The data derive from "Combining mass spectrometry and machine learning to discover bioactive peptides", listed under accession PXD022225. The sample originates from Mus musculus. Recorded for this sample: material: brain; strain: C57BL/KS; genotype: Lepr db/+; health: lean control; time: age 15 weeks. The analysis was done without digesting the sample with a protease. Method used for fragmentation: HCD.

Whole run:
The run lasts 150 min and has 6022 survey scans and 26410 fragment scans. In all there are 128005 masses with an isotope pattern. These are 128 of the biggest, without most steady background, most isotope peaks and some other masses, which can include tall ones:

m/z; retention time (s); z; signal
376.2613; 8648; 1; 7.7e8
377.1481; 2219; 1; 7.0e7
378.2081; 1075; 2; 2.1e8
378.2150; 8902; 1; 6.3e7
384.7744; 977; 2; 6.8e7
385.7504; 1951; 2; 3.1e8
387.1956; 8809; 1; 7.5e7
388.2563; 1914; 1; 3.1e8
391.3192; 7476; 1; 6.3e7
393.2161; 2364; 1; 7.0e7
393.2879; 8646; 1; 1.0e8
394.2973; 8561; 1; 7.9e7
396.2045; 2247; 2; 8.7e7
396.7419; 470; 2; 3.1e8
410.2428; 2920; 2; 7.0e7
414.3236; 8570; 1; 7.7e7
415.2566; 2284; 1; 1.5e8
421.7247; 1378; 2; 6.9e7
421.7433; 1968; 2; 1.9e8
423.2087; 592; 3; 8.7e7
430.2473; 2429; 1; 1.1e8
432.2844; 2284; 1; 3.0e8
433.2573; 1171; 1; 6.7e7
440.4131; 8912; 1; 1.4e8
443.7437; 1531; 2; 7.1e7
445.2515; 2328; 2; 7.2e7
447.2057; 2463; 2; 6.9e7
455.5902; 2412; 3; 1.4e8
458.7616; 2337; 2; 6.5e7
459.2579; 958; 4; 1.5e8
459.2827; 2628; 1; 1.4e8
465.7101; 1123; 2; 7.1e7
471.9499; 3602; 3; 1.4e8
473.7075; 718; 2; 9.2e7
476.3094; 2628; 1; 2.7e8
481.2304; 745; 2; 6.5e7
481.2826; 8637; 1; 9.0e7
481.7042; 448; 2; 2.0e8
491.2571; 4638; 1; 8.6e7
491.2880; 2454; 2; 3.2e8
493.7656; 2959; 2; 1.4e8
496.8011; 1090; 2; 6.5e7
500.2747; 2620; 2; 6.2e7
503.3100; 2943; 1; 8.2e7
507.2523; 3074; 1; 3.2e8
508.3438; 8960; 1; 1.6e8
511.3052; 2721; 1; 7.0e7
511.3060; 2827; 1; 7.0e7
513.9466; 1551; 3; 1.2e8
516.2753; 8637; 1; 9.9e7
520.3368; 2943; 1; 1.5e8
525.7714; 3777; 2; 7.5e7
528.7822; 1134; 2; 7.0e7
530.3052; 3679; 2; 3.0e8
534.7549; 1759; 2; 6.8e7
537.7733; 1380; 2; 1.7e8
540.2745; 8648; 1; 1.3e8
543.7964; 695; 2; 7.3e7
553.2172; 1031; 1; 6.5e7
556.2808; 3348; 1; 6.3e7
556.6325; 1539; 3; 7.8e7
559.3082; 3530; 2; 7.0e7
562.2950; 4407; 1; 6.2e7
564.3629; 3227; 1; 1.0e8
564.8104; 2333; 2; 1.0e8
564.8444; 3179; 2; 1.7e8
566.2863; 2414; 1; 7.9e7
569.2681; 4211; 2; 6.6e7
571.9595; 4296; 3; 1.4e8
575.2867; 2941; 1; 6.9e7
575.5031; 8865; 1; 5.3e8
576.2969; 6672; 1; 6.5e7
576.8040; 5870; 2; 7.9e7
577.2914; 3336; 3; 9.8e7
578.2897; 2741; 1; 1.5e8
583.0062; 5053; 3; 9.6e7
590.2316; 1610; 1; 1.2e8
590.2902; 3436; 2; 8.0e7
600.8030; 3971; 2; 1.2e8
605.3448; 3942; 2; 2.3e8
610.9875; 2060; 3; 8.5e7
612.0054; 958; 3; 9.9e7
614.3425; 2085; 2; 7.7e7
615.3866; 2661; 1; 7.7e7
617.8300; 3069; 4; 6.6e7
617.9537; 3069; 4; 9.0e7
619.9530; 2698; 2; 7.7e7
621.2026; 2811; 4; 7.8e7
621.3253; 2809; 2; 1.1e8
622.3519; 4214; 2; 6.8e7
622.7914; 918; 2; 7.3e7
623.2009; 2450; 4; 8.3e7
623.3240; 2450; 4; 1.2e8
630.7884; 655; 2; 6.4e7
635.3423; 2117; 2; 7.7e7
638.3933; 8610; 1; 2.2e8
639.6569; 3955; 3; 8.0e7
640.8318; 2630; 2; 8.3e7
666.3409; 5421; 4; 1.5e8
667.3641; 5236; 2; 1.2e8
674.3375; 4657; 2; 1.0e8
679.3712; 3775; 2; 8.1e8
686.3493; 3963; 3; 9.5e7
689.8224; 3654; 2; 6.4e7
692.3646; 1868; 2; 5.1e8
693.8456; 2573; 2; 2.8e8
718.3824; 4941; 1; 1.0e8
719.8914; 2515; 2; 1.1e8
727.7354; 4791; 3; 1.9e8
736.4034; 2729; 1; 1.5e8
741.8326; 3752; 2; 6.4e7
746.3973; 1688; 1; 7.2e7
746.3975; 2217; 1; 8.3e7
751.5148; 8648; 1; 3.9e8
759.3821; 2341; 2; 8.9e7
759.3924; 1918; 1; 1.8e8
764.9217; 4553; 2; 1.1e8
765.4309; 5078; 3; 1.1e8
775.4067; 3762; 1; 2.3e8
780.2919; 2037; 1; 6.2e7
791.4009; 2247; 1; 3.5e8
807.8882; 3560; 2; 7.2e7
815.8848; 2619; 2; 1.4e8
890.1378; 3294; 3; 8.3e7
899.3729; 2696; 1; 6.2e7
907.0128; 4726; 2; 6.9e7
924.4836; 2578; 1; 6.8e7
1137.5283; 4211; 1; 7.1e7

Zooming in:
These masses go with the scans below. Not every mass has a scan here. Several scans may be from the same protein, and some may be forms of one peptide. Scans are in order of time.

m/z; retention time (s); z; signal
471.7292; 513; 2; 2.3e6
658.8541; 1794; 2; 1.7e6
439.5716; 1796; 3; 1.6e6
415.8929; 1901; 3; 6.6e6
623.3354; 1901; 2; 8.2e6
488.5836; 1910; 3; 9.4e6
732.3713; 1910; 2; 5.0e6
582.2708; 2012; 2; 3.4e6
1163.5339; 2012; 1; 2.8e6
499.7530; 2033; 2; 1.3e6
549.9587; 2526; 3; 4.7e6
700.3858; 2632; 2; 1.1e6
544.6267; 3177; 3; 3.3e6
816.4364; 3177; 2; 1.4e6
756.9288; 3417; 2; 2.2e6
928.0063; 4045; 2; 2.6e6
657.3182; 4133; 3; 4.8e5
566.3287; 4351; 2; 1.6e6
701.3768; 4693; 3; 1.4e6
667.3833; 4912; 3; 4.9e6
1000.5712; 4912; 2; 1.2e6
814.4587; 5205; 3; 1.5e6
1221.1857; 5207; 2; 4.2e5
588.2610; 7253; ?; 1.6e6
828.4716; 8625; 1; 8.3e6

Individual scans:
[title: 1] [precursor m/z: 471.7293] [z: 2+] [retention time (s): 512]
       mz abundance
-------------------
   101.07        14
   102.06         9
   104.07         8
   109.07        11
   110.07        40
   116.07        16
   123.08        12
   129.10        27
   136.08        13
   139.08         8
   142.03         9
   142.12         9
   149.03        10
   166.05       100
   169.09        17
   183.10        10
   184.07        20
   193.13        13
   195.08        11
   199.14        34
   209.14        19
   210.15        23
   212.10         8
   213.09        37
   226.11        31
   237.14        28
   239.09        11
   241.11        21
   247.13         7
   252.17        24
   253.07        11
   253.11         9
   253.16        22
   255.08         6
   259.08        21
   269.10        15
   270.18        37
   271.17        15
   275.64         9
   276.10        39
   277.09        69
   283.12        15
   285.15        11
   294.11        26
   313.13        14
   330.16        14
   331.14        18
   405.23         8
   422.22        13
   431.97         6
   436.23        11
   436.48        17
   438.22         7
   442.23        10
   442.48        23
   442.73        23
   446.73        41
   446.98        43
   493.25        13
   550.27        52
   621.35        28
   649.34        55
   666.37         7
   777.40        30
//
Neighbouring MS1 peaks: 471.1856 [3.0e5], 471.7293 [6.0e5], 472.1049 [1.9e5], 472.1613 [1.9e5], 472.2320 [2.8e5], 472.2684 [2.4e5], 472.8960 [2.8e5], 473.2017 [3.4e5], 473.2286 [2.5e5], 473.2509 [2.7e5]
Best hit: HVGQAGVQM(ox)
Estimated confidence: 99%
Assignments: 101.07 = imm Q | 102.06 = y1-CH4SO | 110.07 = imm H | 166.05 = y1 | 209.14 = a2 | 237.14 = b2 | 247.13 = b5(2+) | 275.64 = b6(2+) | 276.10 = y2-H2O | 277.09 = y2-NH3 | 294.11 = y2 | 422.22 = b4 | 493.25 = b5 | 550.27 = b6 | 621.35 = a7 | 649.34 = b7 | 777.40 = b8

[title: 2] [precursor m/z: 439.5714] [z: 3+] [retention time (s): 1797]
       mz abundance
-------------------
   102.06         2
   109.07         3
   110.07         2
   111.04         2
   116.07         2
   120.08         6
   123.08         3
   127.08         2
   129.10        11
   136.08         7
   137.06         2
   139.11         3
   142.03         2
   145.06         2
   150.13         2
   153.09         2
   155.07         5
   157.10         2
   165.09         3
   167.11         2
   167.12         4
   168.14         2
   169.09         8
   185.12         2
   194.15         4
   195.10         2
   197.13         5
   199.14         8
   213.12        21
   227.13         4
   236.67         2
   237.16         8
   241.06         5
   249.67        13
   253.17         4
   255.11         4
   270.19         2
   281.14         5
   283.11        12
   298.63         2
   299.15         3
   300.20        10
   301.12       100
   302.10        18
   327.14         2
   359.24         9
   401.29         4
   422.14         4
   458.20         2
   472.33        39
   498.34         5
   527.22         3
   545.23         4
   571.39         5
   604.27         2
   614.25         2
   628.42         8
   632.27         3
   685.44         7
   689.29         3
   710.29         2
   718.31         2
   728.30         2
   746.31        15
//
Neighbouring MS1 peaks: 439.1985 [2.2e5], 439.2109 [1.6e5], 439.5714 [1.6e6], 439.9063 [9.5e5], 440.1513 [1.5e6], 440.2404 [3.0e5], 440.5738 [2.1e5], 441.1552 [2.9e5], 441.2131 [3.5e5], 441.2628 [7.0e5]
Best hit: ERDGSSGGVIRLA
Estimated confidence: 99%
Assignments: 102.06 = a1 | 236.67 = y4(2+) | 359.24 = y3 | 458.20 = b4 | 472.33 = y4 | 527.22 = b5-H2O | 545.23 = b5 | 571.39 = y5 | 604.27 = a6 | 614.25 = b6-H2O | 628.42 = y6 | 632.27 = b6 | 685.44 = y7 | 689.29 = b7 | 718.31 = a8 | 728.30 = b8-H2O | 746.31 = b8

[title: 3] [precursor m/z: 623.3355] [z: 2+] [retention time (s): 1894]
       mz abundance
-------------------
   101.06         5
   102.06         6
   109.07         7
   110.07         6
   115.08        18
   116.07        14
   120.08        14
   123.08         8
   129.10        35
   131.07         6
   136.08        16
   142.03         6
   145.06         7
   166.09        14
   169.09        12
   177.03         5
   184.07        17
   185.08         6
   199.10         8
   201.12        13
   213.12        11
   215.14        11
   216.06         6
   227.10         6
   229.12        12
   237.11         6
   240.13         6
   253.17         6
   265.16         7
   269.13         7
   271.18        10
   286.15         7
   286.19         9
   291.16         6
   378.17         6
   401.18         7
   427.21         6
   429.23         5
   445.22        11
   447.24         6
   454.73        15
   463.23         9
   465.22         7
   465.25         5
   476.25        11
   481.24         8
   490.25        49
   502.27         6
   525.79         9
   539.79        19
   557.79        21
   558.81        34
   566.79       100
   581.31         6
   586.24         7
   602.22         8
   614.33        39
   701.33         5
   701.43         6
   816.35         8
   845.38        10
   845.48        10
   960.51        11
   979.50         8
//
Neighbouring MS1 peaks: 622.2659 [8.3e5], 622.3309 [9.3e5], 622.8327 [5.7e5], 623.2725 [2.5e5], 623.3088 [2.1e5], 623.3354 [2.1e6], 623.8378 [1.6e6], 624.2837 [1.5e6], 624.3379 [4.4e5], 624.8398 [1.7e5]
Best hit: ERDGSSGGVIRL
Estimated confidence: 99%
Assignments: 102.06 = a1 | 269.13 = b2-NH3 | 271.18 = y2-NH3 | 286.15 = b2 | 401.18 = b3 | 557.79 = b11(2+) | 558.81 = y11(2+) | 614.33 = precursor-H2O(2+) | 701.43 = y7 | 845.38 = b9 | 845.48 = y9 | 960.51 = y10

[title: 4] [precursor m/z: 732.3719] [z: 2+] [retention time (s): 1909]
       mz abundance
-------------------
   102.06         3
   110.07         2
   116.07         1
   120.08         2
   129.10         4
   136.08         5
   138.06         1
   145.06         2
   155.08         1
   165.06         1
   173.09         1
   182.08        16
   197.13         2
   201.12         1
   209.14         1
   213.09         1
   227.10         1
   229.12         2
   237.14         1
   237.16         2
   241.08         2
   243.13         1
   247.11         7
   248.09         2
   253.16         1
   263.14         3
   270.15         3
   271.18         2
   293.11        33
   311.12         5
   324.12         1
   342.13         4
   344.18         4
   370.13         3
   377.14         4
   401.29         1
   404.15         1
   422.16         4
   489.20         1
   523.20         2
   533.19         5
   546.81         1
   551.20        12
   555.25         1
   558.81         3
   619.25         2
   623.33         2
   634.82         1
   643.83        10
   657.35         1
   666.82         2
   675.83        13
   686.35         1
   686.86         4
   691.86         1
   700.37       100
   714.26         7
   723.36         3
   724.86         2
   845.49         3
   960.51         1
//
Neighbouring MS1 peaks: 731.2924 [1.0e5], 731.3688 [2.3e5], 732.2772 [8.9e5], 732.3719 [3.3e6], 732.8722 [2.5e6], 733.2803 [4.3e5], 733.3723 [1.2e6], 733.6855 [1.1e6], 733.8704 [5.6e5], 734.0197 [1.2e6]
Compared with scan 3, this peptide measures about 218.07 Da heavier. Shared peaks include that scan's y9, y10 and y11(2+). Shifted by that mass, divided by the ion's charge: that scan's b3 to 619.25 (b5 here), b11(2+) to 666.82 (b13(2+) here).
Best hit: AM(ox)ERDGSSGGVIRL
Estimated confidence: 90%
Assignments: 102.06 = imm E | 155.08 = b2-CH4SO | 271.18 = y2-NH3 | 401.29 = y3 | 555.25 = b5-CH4SO | 558.81 = y11(2+) | 619.25 = b5 | 623.33 = y12(2+) | 666.82 = b13(2+) | 700.37 = precursor-CH4SO(2+) | 723.36 = precursor-H2O(2+) | 845.49 = y9 | 960.51 = y10

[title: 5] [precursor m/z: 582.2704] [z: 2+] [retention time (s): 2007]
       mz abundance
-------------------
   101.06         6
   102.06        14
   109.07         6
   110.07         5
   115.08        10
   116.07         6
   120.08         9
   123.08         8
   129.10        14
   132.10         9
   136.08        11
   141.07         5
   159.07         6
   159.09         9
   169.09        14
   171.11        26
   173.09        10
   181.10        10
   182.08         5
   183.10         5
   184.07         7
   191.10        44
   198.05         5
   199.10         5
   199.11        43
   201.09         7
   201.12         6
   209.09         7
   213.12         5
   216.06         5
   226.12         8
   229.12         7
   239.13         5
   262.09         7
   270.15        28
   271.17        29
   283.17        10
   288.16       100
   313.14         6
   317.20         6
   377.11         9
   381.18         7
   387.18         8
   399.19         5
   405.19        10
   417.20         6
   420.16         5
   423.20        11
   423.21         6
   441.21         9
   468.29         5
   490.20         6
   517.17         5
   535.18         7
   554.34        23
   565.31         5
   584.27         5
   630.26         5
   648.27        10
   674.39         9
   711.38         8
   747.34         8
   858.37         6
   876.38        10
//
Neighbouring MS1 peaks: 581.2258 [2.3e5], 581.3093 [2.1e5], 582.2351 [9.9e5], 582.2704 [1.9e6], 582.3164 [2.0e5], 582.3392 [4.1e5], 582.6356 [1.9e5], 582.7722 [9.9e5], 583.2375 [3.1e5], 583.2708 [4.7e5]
Best hit: GTNM(ox)DIVEPTA
Estimated confidence: 99%
Assignments: 102.06 = imm E | 141.07 = b2-H2O | 173.09 = y2-H2O | 191.10 = y2 | 270.15 = y3-H2O | 288.16 = y3 | 377.11 = NM(ox)D internal | 399.19 = y4-H2O | 417.20 = y4 | 420.16 = b4 | 490.20 = NM(ox)DI internal | 517.17 = b5-H2O | 535.18 = b5 | 584.27 = b6-CH4SO | 630.26 = b6-H2O | 648.27 = b6 | 747.34 = b7 | 858.37 = b8-H2O | 876.38 = b8

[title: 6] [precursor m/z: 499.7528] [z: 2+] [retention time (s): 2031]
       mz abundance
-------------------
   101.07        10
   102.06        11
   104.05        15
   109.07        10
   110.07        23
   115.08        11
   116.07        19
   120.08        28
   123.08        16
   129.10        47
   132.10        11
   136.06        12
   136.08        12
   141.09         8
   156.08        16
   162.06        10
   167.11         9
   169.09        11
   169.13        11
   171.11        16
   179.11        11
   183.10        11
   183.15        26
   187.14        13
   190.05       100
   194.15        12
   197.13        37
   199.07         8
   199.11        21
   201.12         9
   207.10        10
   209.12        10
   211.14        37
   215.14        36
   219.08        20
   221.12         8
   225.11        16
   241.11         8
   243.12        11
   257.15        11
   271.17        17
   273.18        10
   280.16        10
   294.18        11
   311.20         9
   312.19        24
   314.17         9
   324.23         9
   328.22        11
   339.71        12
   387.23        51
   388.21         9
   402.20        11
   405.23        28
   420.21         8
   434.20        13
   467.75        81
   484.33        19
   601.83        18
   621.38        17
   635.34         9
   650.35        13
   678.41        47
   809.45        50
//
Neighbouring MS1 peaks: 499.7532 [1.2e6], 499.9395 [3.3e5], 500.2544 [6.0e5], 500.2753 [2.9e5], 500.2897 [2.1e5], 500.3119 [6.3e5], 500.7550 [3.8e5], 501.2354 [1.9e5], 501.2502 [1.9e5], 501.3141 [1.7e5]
Best hit: (ac)-M(ox)MGHRPVL
Estimated confidence: 99%
Assignments: 104.05 = imm M | 110.07 = imm H | 132.10 = y1 | 162.06 = a1 | 190.05 = b1 | 311.20 = y5(2+) | 328.22 = y3 | 339.71 = y6(2+) | 405.23 = y7(2+) | 434.20 = b7(2+) | 467.75 = precursor-CH4SO(2+) | 484.33 = y4 | 621.38 = y5 | 678.41 = y6 | 809.45 = y7

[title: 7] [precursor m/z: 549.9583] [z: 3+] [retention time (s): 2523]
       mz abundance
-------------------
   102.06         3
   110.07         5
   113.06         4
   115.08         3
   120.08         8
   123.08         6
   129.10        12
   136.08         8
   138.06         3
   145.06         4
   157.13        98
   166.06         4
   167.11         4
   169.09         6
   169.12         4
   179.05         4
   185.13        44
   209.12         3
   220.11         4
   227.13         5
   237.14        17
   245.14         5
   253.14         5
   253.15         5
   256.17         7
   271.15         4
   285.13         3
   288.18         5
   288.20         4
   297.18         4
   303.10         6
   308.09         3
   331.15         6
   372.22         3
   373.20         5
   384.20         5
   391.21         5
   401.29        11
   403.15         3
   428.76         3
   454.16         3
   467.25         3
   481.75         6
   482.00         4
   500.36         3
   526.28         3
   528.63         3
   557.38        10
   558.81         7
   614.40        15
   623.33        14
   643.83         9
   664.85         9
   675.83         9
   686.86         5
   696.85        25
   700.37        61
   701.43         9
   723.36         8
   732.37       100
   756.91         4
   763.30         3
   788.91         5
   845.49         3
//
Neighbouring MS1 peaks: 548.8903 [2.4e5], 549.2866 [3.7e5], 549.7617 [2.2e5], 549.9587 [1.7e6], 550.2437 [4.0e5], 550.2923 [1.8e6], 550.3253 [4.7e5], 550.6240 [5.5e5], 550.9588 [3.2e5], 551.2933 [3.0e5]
Compared with scan 4, this peptide measures about 184.12 Da heavier. Shared peaks include that scan's y3, y9, y11(2+) and y12(2+).
Best hit: ALAM(ox)ERDGSSGGVIRL
Estimated confidence: 99%
Assignments: 102.06 = imm E | 145.06 = GS internal | 157.13 = a2 | 185.13 = b2 | 256.17 = b3 | 288.20 = y2 | 401.29 = y3 | 500.36 = y4 | 526.28 = y15(3+) | 557.38 = y5 | 558.81 = y11(2+) | 614.40 = y6 | 623.33 = y12(2+) | 664.85 = y13-CH4SO(2+) | 696.85 = y13(2+) | 700.37 = y14-CH4SO(2+) | 701.43 = y7 | 723.36 = y14-H2O(2+) | 732.37 = y14(2+) | 756.91 = y15-CH4SO(2+) | 788.91 = y15(2+) | 845.49 = y9

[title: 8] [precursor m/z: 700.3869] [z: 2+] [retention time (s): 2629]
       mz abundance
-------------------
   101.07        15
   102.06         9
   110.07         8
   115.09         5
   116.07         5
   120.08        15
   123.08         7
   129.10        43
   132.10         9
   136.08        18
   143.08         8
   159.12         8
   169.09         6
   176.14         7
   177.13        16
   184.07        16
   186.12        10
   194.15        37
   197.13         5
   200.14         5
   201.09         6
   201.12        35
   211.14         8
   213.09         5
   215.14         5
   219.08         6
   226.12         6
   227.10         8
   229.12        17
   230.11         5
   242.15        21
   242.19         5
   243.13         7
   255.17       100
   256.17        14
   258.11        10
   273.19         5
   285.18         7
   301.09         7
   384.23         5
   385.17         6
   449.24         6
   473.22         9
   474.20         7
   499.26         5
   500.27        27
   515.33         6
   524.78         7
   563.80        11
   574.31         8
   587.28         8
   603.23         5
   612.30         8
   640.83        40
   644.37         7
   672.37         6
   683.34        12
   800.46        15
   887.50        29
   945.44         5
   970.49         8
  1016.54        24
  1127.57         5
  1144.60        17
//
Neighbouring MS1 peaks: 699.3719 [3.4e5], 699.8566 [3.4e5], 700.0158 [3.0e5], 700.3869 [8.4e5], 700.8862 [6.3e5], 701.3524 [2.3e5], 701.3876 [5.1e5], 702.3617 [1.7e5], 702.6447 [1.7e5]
Best hit: AAIQESGVERQVL
Estimated confidence: 98%
Assignments: 101.07 = imm Q | 102.06 = imm E | 115.09 = a2 | 132.10 = y1 | 143.08 = b2 | 256.17 = b3 | 384.23 = b4 | 515.33 = y4 | 563.80 = y10-H2O(2+) | 644.37 = y5 | 800.46 = y7 | 887.50 = y8 | 1016.54 = y9 | 1127.57 = y10-NH3 | 1144.60 = y10

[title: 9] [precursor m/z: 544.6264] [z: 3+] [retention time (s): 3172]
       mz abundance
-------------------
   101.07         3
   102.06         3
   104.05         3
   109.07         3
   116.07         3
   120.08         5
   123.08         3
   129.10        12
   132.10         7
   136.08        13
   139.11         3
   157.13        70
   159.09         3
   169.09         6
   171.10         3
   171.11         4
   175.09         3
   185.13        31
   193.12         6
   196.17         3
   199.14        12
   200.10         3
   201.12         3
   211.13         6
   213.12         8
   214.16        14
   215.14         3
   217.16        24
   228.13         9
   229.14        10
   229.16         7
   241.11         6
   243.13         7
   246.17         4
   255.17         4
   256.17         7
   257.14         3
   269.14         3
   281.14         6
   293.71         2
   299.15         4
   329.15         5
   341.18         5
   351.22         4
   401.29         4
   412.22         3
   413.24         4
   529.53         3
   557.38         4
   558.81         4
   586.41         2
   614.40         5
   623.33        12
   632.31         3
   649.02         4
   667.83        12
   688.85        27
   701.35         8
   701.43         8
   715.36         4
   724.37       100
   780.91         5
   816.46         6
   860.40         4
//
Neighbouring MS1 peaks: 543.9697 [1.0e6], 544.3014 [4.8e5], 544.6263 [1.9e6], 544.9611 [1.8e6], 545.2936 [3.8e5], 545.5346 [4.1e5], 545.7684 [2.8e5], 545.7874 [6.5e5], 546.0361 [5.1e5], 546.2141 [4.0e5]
Against scan 7, the neutral mass is about 16.00 Da lighter. The peaks in common include scan 7's b2, b3, y3, y5, y6, y7, y11(2+) and y12(2+). Shifted by that mass, divided by the ion's charge: scan 7's y13(2+) to 688.85, y14(2+) to 724.37, y15(2+) to 780.91.
Best hit: ALAMERDGSSGGVIRL
Estimated confidence: 99%
Assignments: 102.06 = imm E | 104.05 = imm M | 132.10 = y1 | 157.13 = a2 | 185.13 = b2 | 256.17 = b3 | 351.22 = y7(2+) | 401.29 = y3 | 557.38 = y5 | 558.81 = y11(2+) | 614.40 = y6 | 623.33 = y12(2+) | 688.85 = y13(2+) | 701.43 = y7 | 715.36 = y14-H2O(2+) | 724.37 = y14(2+) | 780.91 = y15(2+)

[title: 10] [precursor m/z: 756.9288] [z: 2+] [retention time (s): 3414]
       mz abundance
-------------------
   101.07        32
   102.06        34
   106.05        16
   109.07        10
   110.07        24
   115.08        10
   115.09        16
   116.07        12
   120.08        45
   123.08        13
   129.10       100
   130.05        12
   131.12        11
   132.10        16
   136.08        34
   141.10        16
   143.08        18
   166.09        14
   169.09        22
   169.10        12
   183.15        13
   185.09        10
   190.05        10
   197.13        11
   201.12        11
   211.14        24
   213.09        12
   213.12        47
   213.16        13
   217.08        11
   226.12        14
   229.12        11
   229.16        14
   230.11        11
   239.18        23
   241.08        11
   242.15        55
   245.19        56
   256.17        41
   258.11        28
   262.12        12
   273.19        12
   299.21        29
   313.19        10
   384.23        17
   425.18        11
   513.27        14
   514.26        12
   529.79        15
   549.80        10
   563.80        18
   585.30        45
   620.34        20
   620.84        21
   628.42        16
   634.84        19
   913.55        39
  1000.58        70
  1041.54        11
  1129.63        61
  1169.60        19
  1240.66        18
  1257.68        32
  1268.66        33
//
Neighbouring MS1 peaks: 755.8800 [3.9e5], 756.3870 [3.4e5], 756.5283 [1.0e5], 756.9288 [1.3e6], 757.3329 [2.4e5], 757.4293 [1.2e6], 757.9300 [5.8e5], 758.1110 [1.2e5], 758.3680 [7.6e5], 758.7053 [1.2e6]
Compared with scan 8, the neutral mass is about 113.08 Da heavier. The peaks in common include that scan's b2, b3, b4 and y1. Moved by the same mass: that scan's y4 to 628.42 (y5 here), y7 to 913.55 (y8 here), y8 to 1000.58 (y9 here), y9 to 1129.63 (y10 here), y10 to 1257.68 (y11 here).
Best hit: AAIQESGVERQVLL
Estimated confidence: 99%
Assignments: 101.07 = imm Q | 102.06 = imm E | 115.09 = a2 | 132.10 = y1 | 143.08 = b2 | 245.19 = y2 | 256.17 = b3 | 313.19 = AIQ internal | 384.23 = b4 | 513.27 = b5 | 585.30 = b11(2+) | 620.34 = y11-H2O(2+) | 620.84 = y11-H2O(2+)+i | 628.42 = y5 | 634.84 = b12(2+) | 913.55 = y8 | 1000.58 = y9 | 1041.54 = b10 | 1129.63 = y10 | 1169.60 = b11 | 1240.66 = y11-NH3 | 1257.68 = y11 | 1268.66 = b12

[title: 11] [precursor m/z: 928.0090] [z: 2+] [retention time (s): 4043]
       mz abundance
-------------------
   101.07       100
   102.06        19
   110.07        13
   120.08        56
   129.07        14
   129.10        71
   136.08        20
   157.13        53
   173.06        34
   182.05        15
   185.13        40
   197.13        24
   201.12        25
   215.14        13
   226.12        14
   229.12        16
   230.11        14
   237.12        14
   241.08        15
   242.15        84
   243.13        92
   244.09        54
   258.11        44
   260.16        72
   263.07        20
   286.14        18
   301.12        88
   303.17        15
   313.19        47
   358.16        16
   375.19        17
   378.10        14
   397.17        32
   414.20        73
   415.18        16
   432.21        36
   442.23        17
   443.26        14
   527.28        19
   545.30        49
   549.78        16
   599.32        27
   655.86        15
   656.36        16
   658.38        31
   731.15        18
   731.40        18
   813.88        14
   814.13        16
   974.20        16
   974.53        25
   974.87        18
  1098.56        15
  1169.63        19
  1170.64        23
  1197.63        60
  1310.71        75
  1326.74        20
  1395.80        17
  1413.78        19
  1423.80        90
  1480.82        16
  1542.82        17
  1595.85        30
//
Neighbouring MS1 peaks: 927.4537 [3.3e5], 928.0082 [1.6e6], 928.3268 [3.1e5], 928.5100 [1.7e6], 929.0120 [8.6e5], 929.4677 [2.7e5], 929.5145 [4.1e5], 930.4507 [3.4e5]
Best hit: AIQESGVERQVLLGDQI
Estimated confidence: 99%
Assignments: 101.07 = imm Q | 102.06 = imm E | 157.13 = a2 | 173.06 = GD internal | 185.13 = b2 | 201.12 = VE-CO internal | 229.12 = VE internal | 230.11 = QE-CO internal | 242.15 = y2-H2O | 243.13 = y2-NH3 | 244.09 = DQ internal | 258.11 = QE internal | 260.16 = y2 | 286.14 = GVE internal | 301.12 = GDQ internal | 313.19 = b3 | 358.16 = y3-NH3 | 375.19 = y3 | 414.20 = y4-H2O | 415.18 = y4-NH3 | 432.21 = y4 | 442.23 = b4 | 527.28 = y5-H2O | 545.30 = y5 | 549.78 = b10(2+) | 599.32 = b11(2+) | 655.86 = b12(2+) | 656.36 = b12(2+)+i | 658.38 = y6 | 1098.56 = b10 | 1169.63 = a11 | 1170.64 = y10 | 1197.63 = b11 | 1310.71 = b12 | 1326.74 = y12 | 1395.80 = a13 | 1413.78 = y13 | 1423.80 = b13 | 1480.82 = b14 | 1542.82 = y14 | 1595.85 = b15

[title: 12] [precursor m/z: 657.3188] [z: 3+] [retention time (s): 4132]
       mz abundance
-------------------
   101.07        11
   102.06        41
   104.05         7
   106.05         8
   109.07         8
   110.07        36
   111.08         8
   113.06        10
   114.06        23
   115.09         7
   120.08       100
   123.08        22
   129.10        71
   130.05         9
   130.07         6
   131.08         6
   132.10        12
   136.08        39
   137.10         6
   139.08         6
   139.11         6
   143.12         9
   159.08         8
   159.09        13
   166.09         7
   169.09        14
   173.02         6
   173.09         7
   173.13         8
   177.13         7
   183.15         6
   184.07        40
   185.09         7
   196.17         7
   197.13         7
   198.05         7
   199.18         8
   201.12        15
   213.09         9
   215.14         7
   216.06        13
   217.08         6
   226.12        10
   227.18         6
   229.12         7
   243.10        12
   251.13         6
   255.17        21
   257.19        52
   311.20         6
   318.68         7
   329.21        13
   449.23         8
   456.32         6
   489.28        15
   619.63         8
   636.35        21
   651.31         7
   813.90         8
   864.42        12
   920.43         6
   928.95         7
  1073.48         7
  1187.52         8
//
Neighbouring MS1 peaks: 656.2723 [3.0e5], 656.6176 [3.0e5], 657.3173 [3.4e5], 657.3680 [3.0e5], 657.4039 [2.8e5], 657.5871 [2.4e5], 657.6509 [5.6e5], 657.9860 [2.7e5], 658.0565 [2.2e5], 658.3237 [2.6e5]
Best hit: (ac)-AETEERSLDNFFAKRD
Estimated confidence: 90%
Assignments: 102.06 = imm E | 114.06 = b1 | 120.08 = imm F | 243.10 = b2 | 318.68 = y5(2+) | 449.23 = y7(2+) | 489.28 = y4 | 619.63 = y15(3+) | 636.35 = y5 | 651.31 = precursor-H2O(3+) | 813.90 = y13(2+) | 864.42 = y14(2+) | 920.43 = y15-NH3(2+) | 928.95 = y15(2+) | 1073.48 = b9 | 1187.52 = b10

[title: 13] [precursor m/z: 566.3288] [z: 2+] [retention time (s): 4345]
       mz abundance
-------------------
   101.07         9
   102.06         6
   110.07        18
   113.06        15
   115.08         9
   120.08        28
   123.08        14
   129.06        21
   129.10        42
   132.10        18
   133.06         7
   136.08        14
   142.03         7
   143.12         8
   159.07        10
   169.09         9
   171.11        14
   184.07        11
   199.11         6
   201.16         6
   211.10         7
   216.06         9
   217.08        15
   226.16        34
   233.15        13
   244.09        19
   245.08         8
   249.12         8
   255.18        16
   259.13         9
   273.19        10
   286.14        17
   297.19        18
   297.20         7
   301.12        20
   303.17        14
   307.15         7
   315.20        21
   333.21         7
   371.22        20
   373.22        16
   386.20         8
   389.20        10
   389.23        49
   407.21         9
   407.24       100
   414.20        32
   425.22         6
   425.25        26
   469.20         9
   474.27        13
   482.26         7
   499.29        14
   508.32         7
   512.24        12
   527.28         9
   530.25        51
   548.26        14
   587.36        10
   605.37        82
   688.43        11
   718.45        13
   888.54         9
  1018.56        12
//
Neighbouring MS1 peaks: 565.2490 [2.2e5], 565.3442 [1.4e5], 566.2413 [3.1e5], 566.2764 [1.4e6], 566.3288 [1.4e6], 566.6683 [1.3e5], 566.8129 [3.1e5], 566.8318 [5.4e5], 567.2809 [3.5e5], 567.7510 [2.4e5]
Best hit: LGDQIPKFTI
Estimated confidence: 99%
Assignments: 101.07 = imm Q | 120.08 = imm F | 132.10 = y1 | 143.12 = a2 | 171.11 = b2 | 233.15 = y2 | 286.14 = b3 | 301.12 = GDQ internal | 373.22 = PKF internal | 386.20 = a4 | 414.20 = b4 | 474.27 = PKFT internal | 499.29 = a5 | 508.32 = y4 | 527.28 = b5 | 587.36 = y5-H2O | 605.37 = y5 | 718.45 = y6 | 1018.56 = y9

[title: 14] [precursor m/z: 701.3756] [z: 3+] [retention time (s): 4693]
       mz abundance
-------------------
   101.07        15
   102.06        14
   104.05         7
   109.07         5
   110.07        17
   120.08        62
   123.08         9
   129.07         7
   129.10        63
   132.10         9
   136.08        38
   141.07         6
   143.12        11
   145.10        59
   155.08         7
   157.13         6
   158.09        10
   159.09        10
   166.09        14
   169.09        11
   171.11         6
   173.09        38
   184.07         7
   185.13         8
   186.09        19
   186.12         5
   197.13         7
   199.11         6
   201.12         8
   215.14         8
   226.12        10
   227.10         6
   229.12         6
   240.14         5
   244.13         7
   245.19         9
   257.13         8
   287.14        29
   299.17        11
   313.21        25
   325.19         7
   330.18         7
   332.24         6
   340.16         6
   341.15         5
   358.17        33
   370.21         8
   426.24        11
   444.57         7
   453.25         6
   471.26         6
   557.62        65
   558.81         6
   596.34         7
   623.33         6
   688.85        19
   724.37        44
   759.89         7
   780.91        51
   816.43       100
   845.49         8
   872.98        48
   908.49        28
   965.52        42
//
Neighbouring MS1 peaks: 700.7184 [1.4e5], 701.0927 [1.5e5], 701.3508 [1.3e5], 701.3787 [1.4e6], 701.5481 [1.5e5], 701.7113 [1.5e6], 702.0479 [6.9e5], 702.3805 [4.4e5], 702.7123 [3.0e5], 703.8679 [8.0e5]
Compared with scan 9, this peptide measures about 470.25 Da heavier. Recurring here: scan 9's y1, y11(2+), y12(2+), y13(2+), y14(2+) and y15(2+).
Best hit: TANALALAMERDGSSGGVIRL
Estimated confidence: 99%
Assignments: 102.06 = imm E | 104.05 = imm M | 132.10 = y1 | 145.10 = a2 | 155.08 = b2-H2O | 157.13 = AL-CO internal | 158.09 = AN-CO internal | 173.09 = b2 | 185.13 = AL internal | 186.09 = AN internal | 257.13 = ANA internal | 287.14 = b3 | 299.17 = NAL internal | 330.18 = a4 | 340.16 = b4-H2O | 341.15 = b4-NH3 | 358.17 = b4 | 370.21 = ANAL internal | 453.25 = b5-H2O | 471.26 = b5 | 558.81 = y11(2+) | 623.33 = y12(2+) | 688.85 = y13(2+) | 724.37 = y14(2+) | 780.91 = y15(2+) | 816.43 = y16(2+) | 845.49 = y9 | 872.98 = y17(2+) | 908.49 = y18(2+) | 965.52 = y19(2+)

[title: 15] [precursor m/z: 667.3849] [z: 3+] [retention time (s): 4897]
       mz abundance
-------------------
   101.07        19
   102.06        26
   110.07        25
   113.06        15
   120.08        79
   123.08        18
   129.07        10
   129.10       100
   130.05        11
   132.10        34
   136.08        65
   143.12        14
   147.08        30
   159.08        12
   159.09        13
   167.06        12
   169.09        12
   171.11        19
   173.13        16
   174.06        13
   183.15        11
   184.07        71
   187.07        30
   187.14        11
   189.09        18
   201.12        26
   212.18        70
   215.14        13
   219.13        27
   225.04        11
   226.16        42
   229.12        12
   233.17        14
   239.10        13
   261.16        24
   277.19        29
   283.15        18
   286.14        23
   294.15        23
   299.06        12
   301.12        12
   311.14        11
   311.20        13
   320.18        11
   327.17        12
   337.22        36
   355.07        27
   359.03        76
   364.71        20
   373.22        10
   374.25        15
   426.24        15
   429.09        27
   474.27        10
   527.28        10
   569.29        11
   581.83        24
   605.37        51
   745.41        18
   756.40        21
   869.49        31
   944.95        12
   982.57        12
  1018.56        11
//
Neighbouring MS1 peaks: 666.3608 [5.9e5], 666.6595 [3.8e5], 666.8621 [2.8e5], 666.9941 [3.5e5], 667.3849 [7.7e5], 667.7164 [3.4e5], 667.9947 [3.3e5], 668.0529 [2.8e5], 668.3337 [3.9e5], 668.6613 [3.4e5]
Relative to scan 13, the neutral mass is about 868.49 Da heavier. The peaks in common include scan 13's y1, y5 and y9.
Best hit: SGVERQVLLGDQIPKFTI
Estimated confidence: 90%
Assignments: 101.07 = imm Q | 102.06 = imm E | 120.08 = imm F | 132.10 = y1 | 215.14 = y2-H2O | 569.29 = b11-NH3(2+) | 605.37 = y5 | 756.40 = b7 | 869.49 = b8 | 982.57 = b9 | 1018.56 = y9

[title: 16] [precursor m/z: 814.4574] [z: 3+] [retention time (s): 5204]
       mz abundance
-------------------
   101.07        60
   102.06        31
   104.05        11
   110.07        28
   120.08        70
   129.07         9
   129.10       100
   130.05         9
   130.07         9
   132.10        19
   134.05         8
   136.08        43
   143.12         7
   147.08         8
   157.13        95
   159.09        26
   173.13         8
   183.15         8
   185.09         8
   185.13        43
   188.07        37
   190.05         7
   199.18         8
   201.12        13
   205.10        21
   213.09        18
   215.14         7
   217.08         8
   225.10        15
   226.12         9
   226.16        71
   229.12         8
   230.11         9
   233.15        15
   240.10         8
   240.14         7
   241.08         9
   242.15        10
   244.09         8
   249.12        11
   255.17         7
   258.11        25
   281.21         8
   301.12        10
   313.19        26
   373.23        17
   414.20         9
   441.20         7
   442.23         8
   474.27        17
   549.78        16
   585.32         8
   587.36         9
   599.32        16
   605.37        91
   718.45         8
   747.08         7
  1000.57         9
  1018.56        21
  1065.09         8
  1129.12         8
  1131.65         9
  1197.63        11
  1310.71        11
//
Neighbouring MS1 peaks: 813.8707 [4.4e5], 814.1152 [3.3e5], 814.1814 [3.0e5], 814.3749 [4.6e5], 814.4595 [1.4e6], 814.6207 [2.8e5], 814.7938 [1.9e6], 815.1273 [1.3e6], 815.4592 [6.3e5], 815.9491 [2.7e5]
Against scan 15, the neutral mass is about 441.22 Da heavier. Shared peaks include scan 15's y1, y5 and y9. Moved by the same mass: that scan's b7 to 1197.63 (b11 here), b8 to 1310.71 (b12 here).
Best hit: AIQESGVERQVLLGDQIPKFTI
Estimated confidence: 99%
Assignments: 101.07 = imm Q | 102.06 = imm E | 120.08 = imm F | 132.10 = y1 | 157.13 = a2 | 185.13 = b2 | 215.14 = y2-H2O | 233.15 = y2 | 301.12 = GDQ internal | 313.19 = b3 | 373.23 = PKF internal | 414.20 = LGDQ internal | 442.23 = b4 | 474.27 = PKFT internal | 549.78 = b10(2+) | 587.36 = y5-H2O | 599.32 = b11(2+) | 605.37 = y5 | 718.45 = y6 | 1000.57 = y18(2+) | 1018.56 = y9 | 1065.09 = y19(2+) | 1129.12 = y20(2+) | 1131.65 = y10 | 1197.63 = b11 | 1310.71 = b12

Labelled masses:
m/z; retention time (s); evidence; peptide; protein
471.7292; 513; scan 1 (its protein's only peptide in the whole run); HVGQAGVQM(ox); Tuba4a (rests on one peptide)
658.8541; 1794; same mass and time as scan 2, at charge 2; ERDGSSGGVIRLA; Psmb6
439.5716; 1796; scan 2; ERDGSSGGVIRLA; Psmb6
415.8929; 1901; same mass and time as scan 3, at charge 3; ERDGSSGGVIRL; Psmb6
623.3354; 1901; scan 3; ERDGSSGGVIRL; Psmb6
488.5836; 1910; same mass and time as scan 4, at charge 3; AM(ox)ERDGSSGGVIRL; Psmb6
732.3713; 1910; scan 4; AM(ox)ERDGSSGGVIRL; Psmb6
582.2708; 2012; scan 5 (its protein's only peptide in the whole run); GTNM(ox)DIVEPTA; Prkar2b (rests on one peptide)
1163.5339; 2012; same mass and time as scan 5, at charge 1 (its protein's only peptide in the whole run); GTNM(ox)DIVEPTA; Prkar2b (rests on one peptide)
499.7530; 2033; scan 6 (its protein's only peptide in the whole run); (ac)-M(ox)MGHRPVL; Cct3 (rests on one peptide)
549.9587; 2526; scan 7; ALAM(ox)ERDGSSGGVIRL; Psmb6
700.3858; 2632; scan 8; AAIQESGVERQVL; Psmb6
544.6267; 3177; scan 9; ALAMERDGSSGGVIRL; Psmb6
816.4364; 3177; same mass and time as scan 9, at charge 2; ALAMERDGSSGGVIRL; Psmb6
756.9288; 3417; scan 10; AAIQESGVERQVLL; Psmb6
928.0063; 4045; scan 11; AIQESGVERQVLLGDQI; Psmb6
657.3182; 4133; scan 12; (ac)-AETEERSLDNFFAKRD; Cdv3
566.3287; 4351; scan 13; LGDQIPKFTI; Psmb6
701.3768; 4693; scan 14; TANALALAMERDGSSGGVIRL; Psmb6
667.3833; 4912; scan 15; SGVERQVLLGDQIPKFTI; Psmb6
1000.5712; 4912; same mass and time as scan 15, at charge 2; SGVERQVLLGDQIPKFTI; Psmb6
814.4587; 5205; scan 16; AIQESGVERQVLLGDQIPKFTI; Psmb6
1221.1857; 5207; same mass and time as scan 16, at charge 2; AIQESGVERQVLLGDQIPKFTI; Psmb6
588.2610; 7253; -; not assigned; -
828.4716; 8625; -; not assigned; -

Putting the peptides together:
- Scans 2, 3, 4, 7, 8, 9, 10, 11, 13, 14, 15 and 16: 11 peptides of Proteasome subunit beta type-6 (Psmb6, Q60692). These scans cover residues 189-232 of its 238 residues.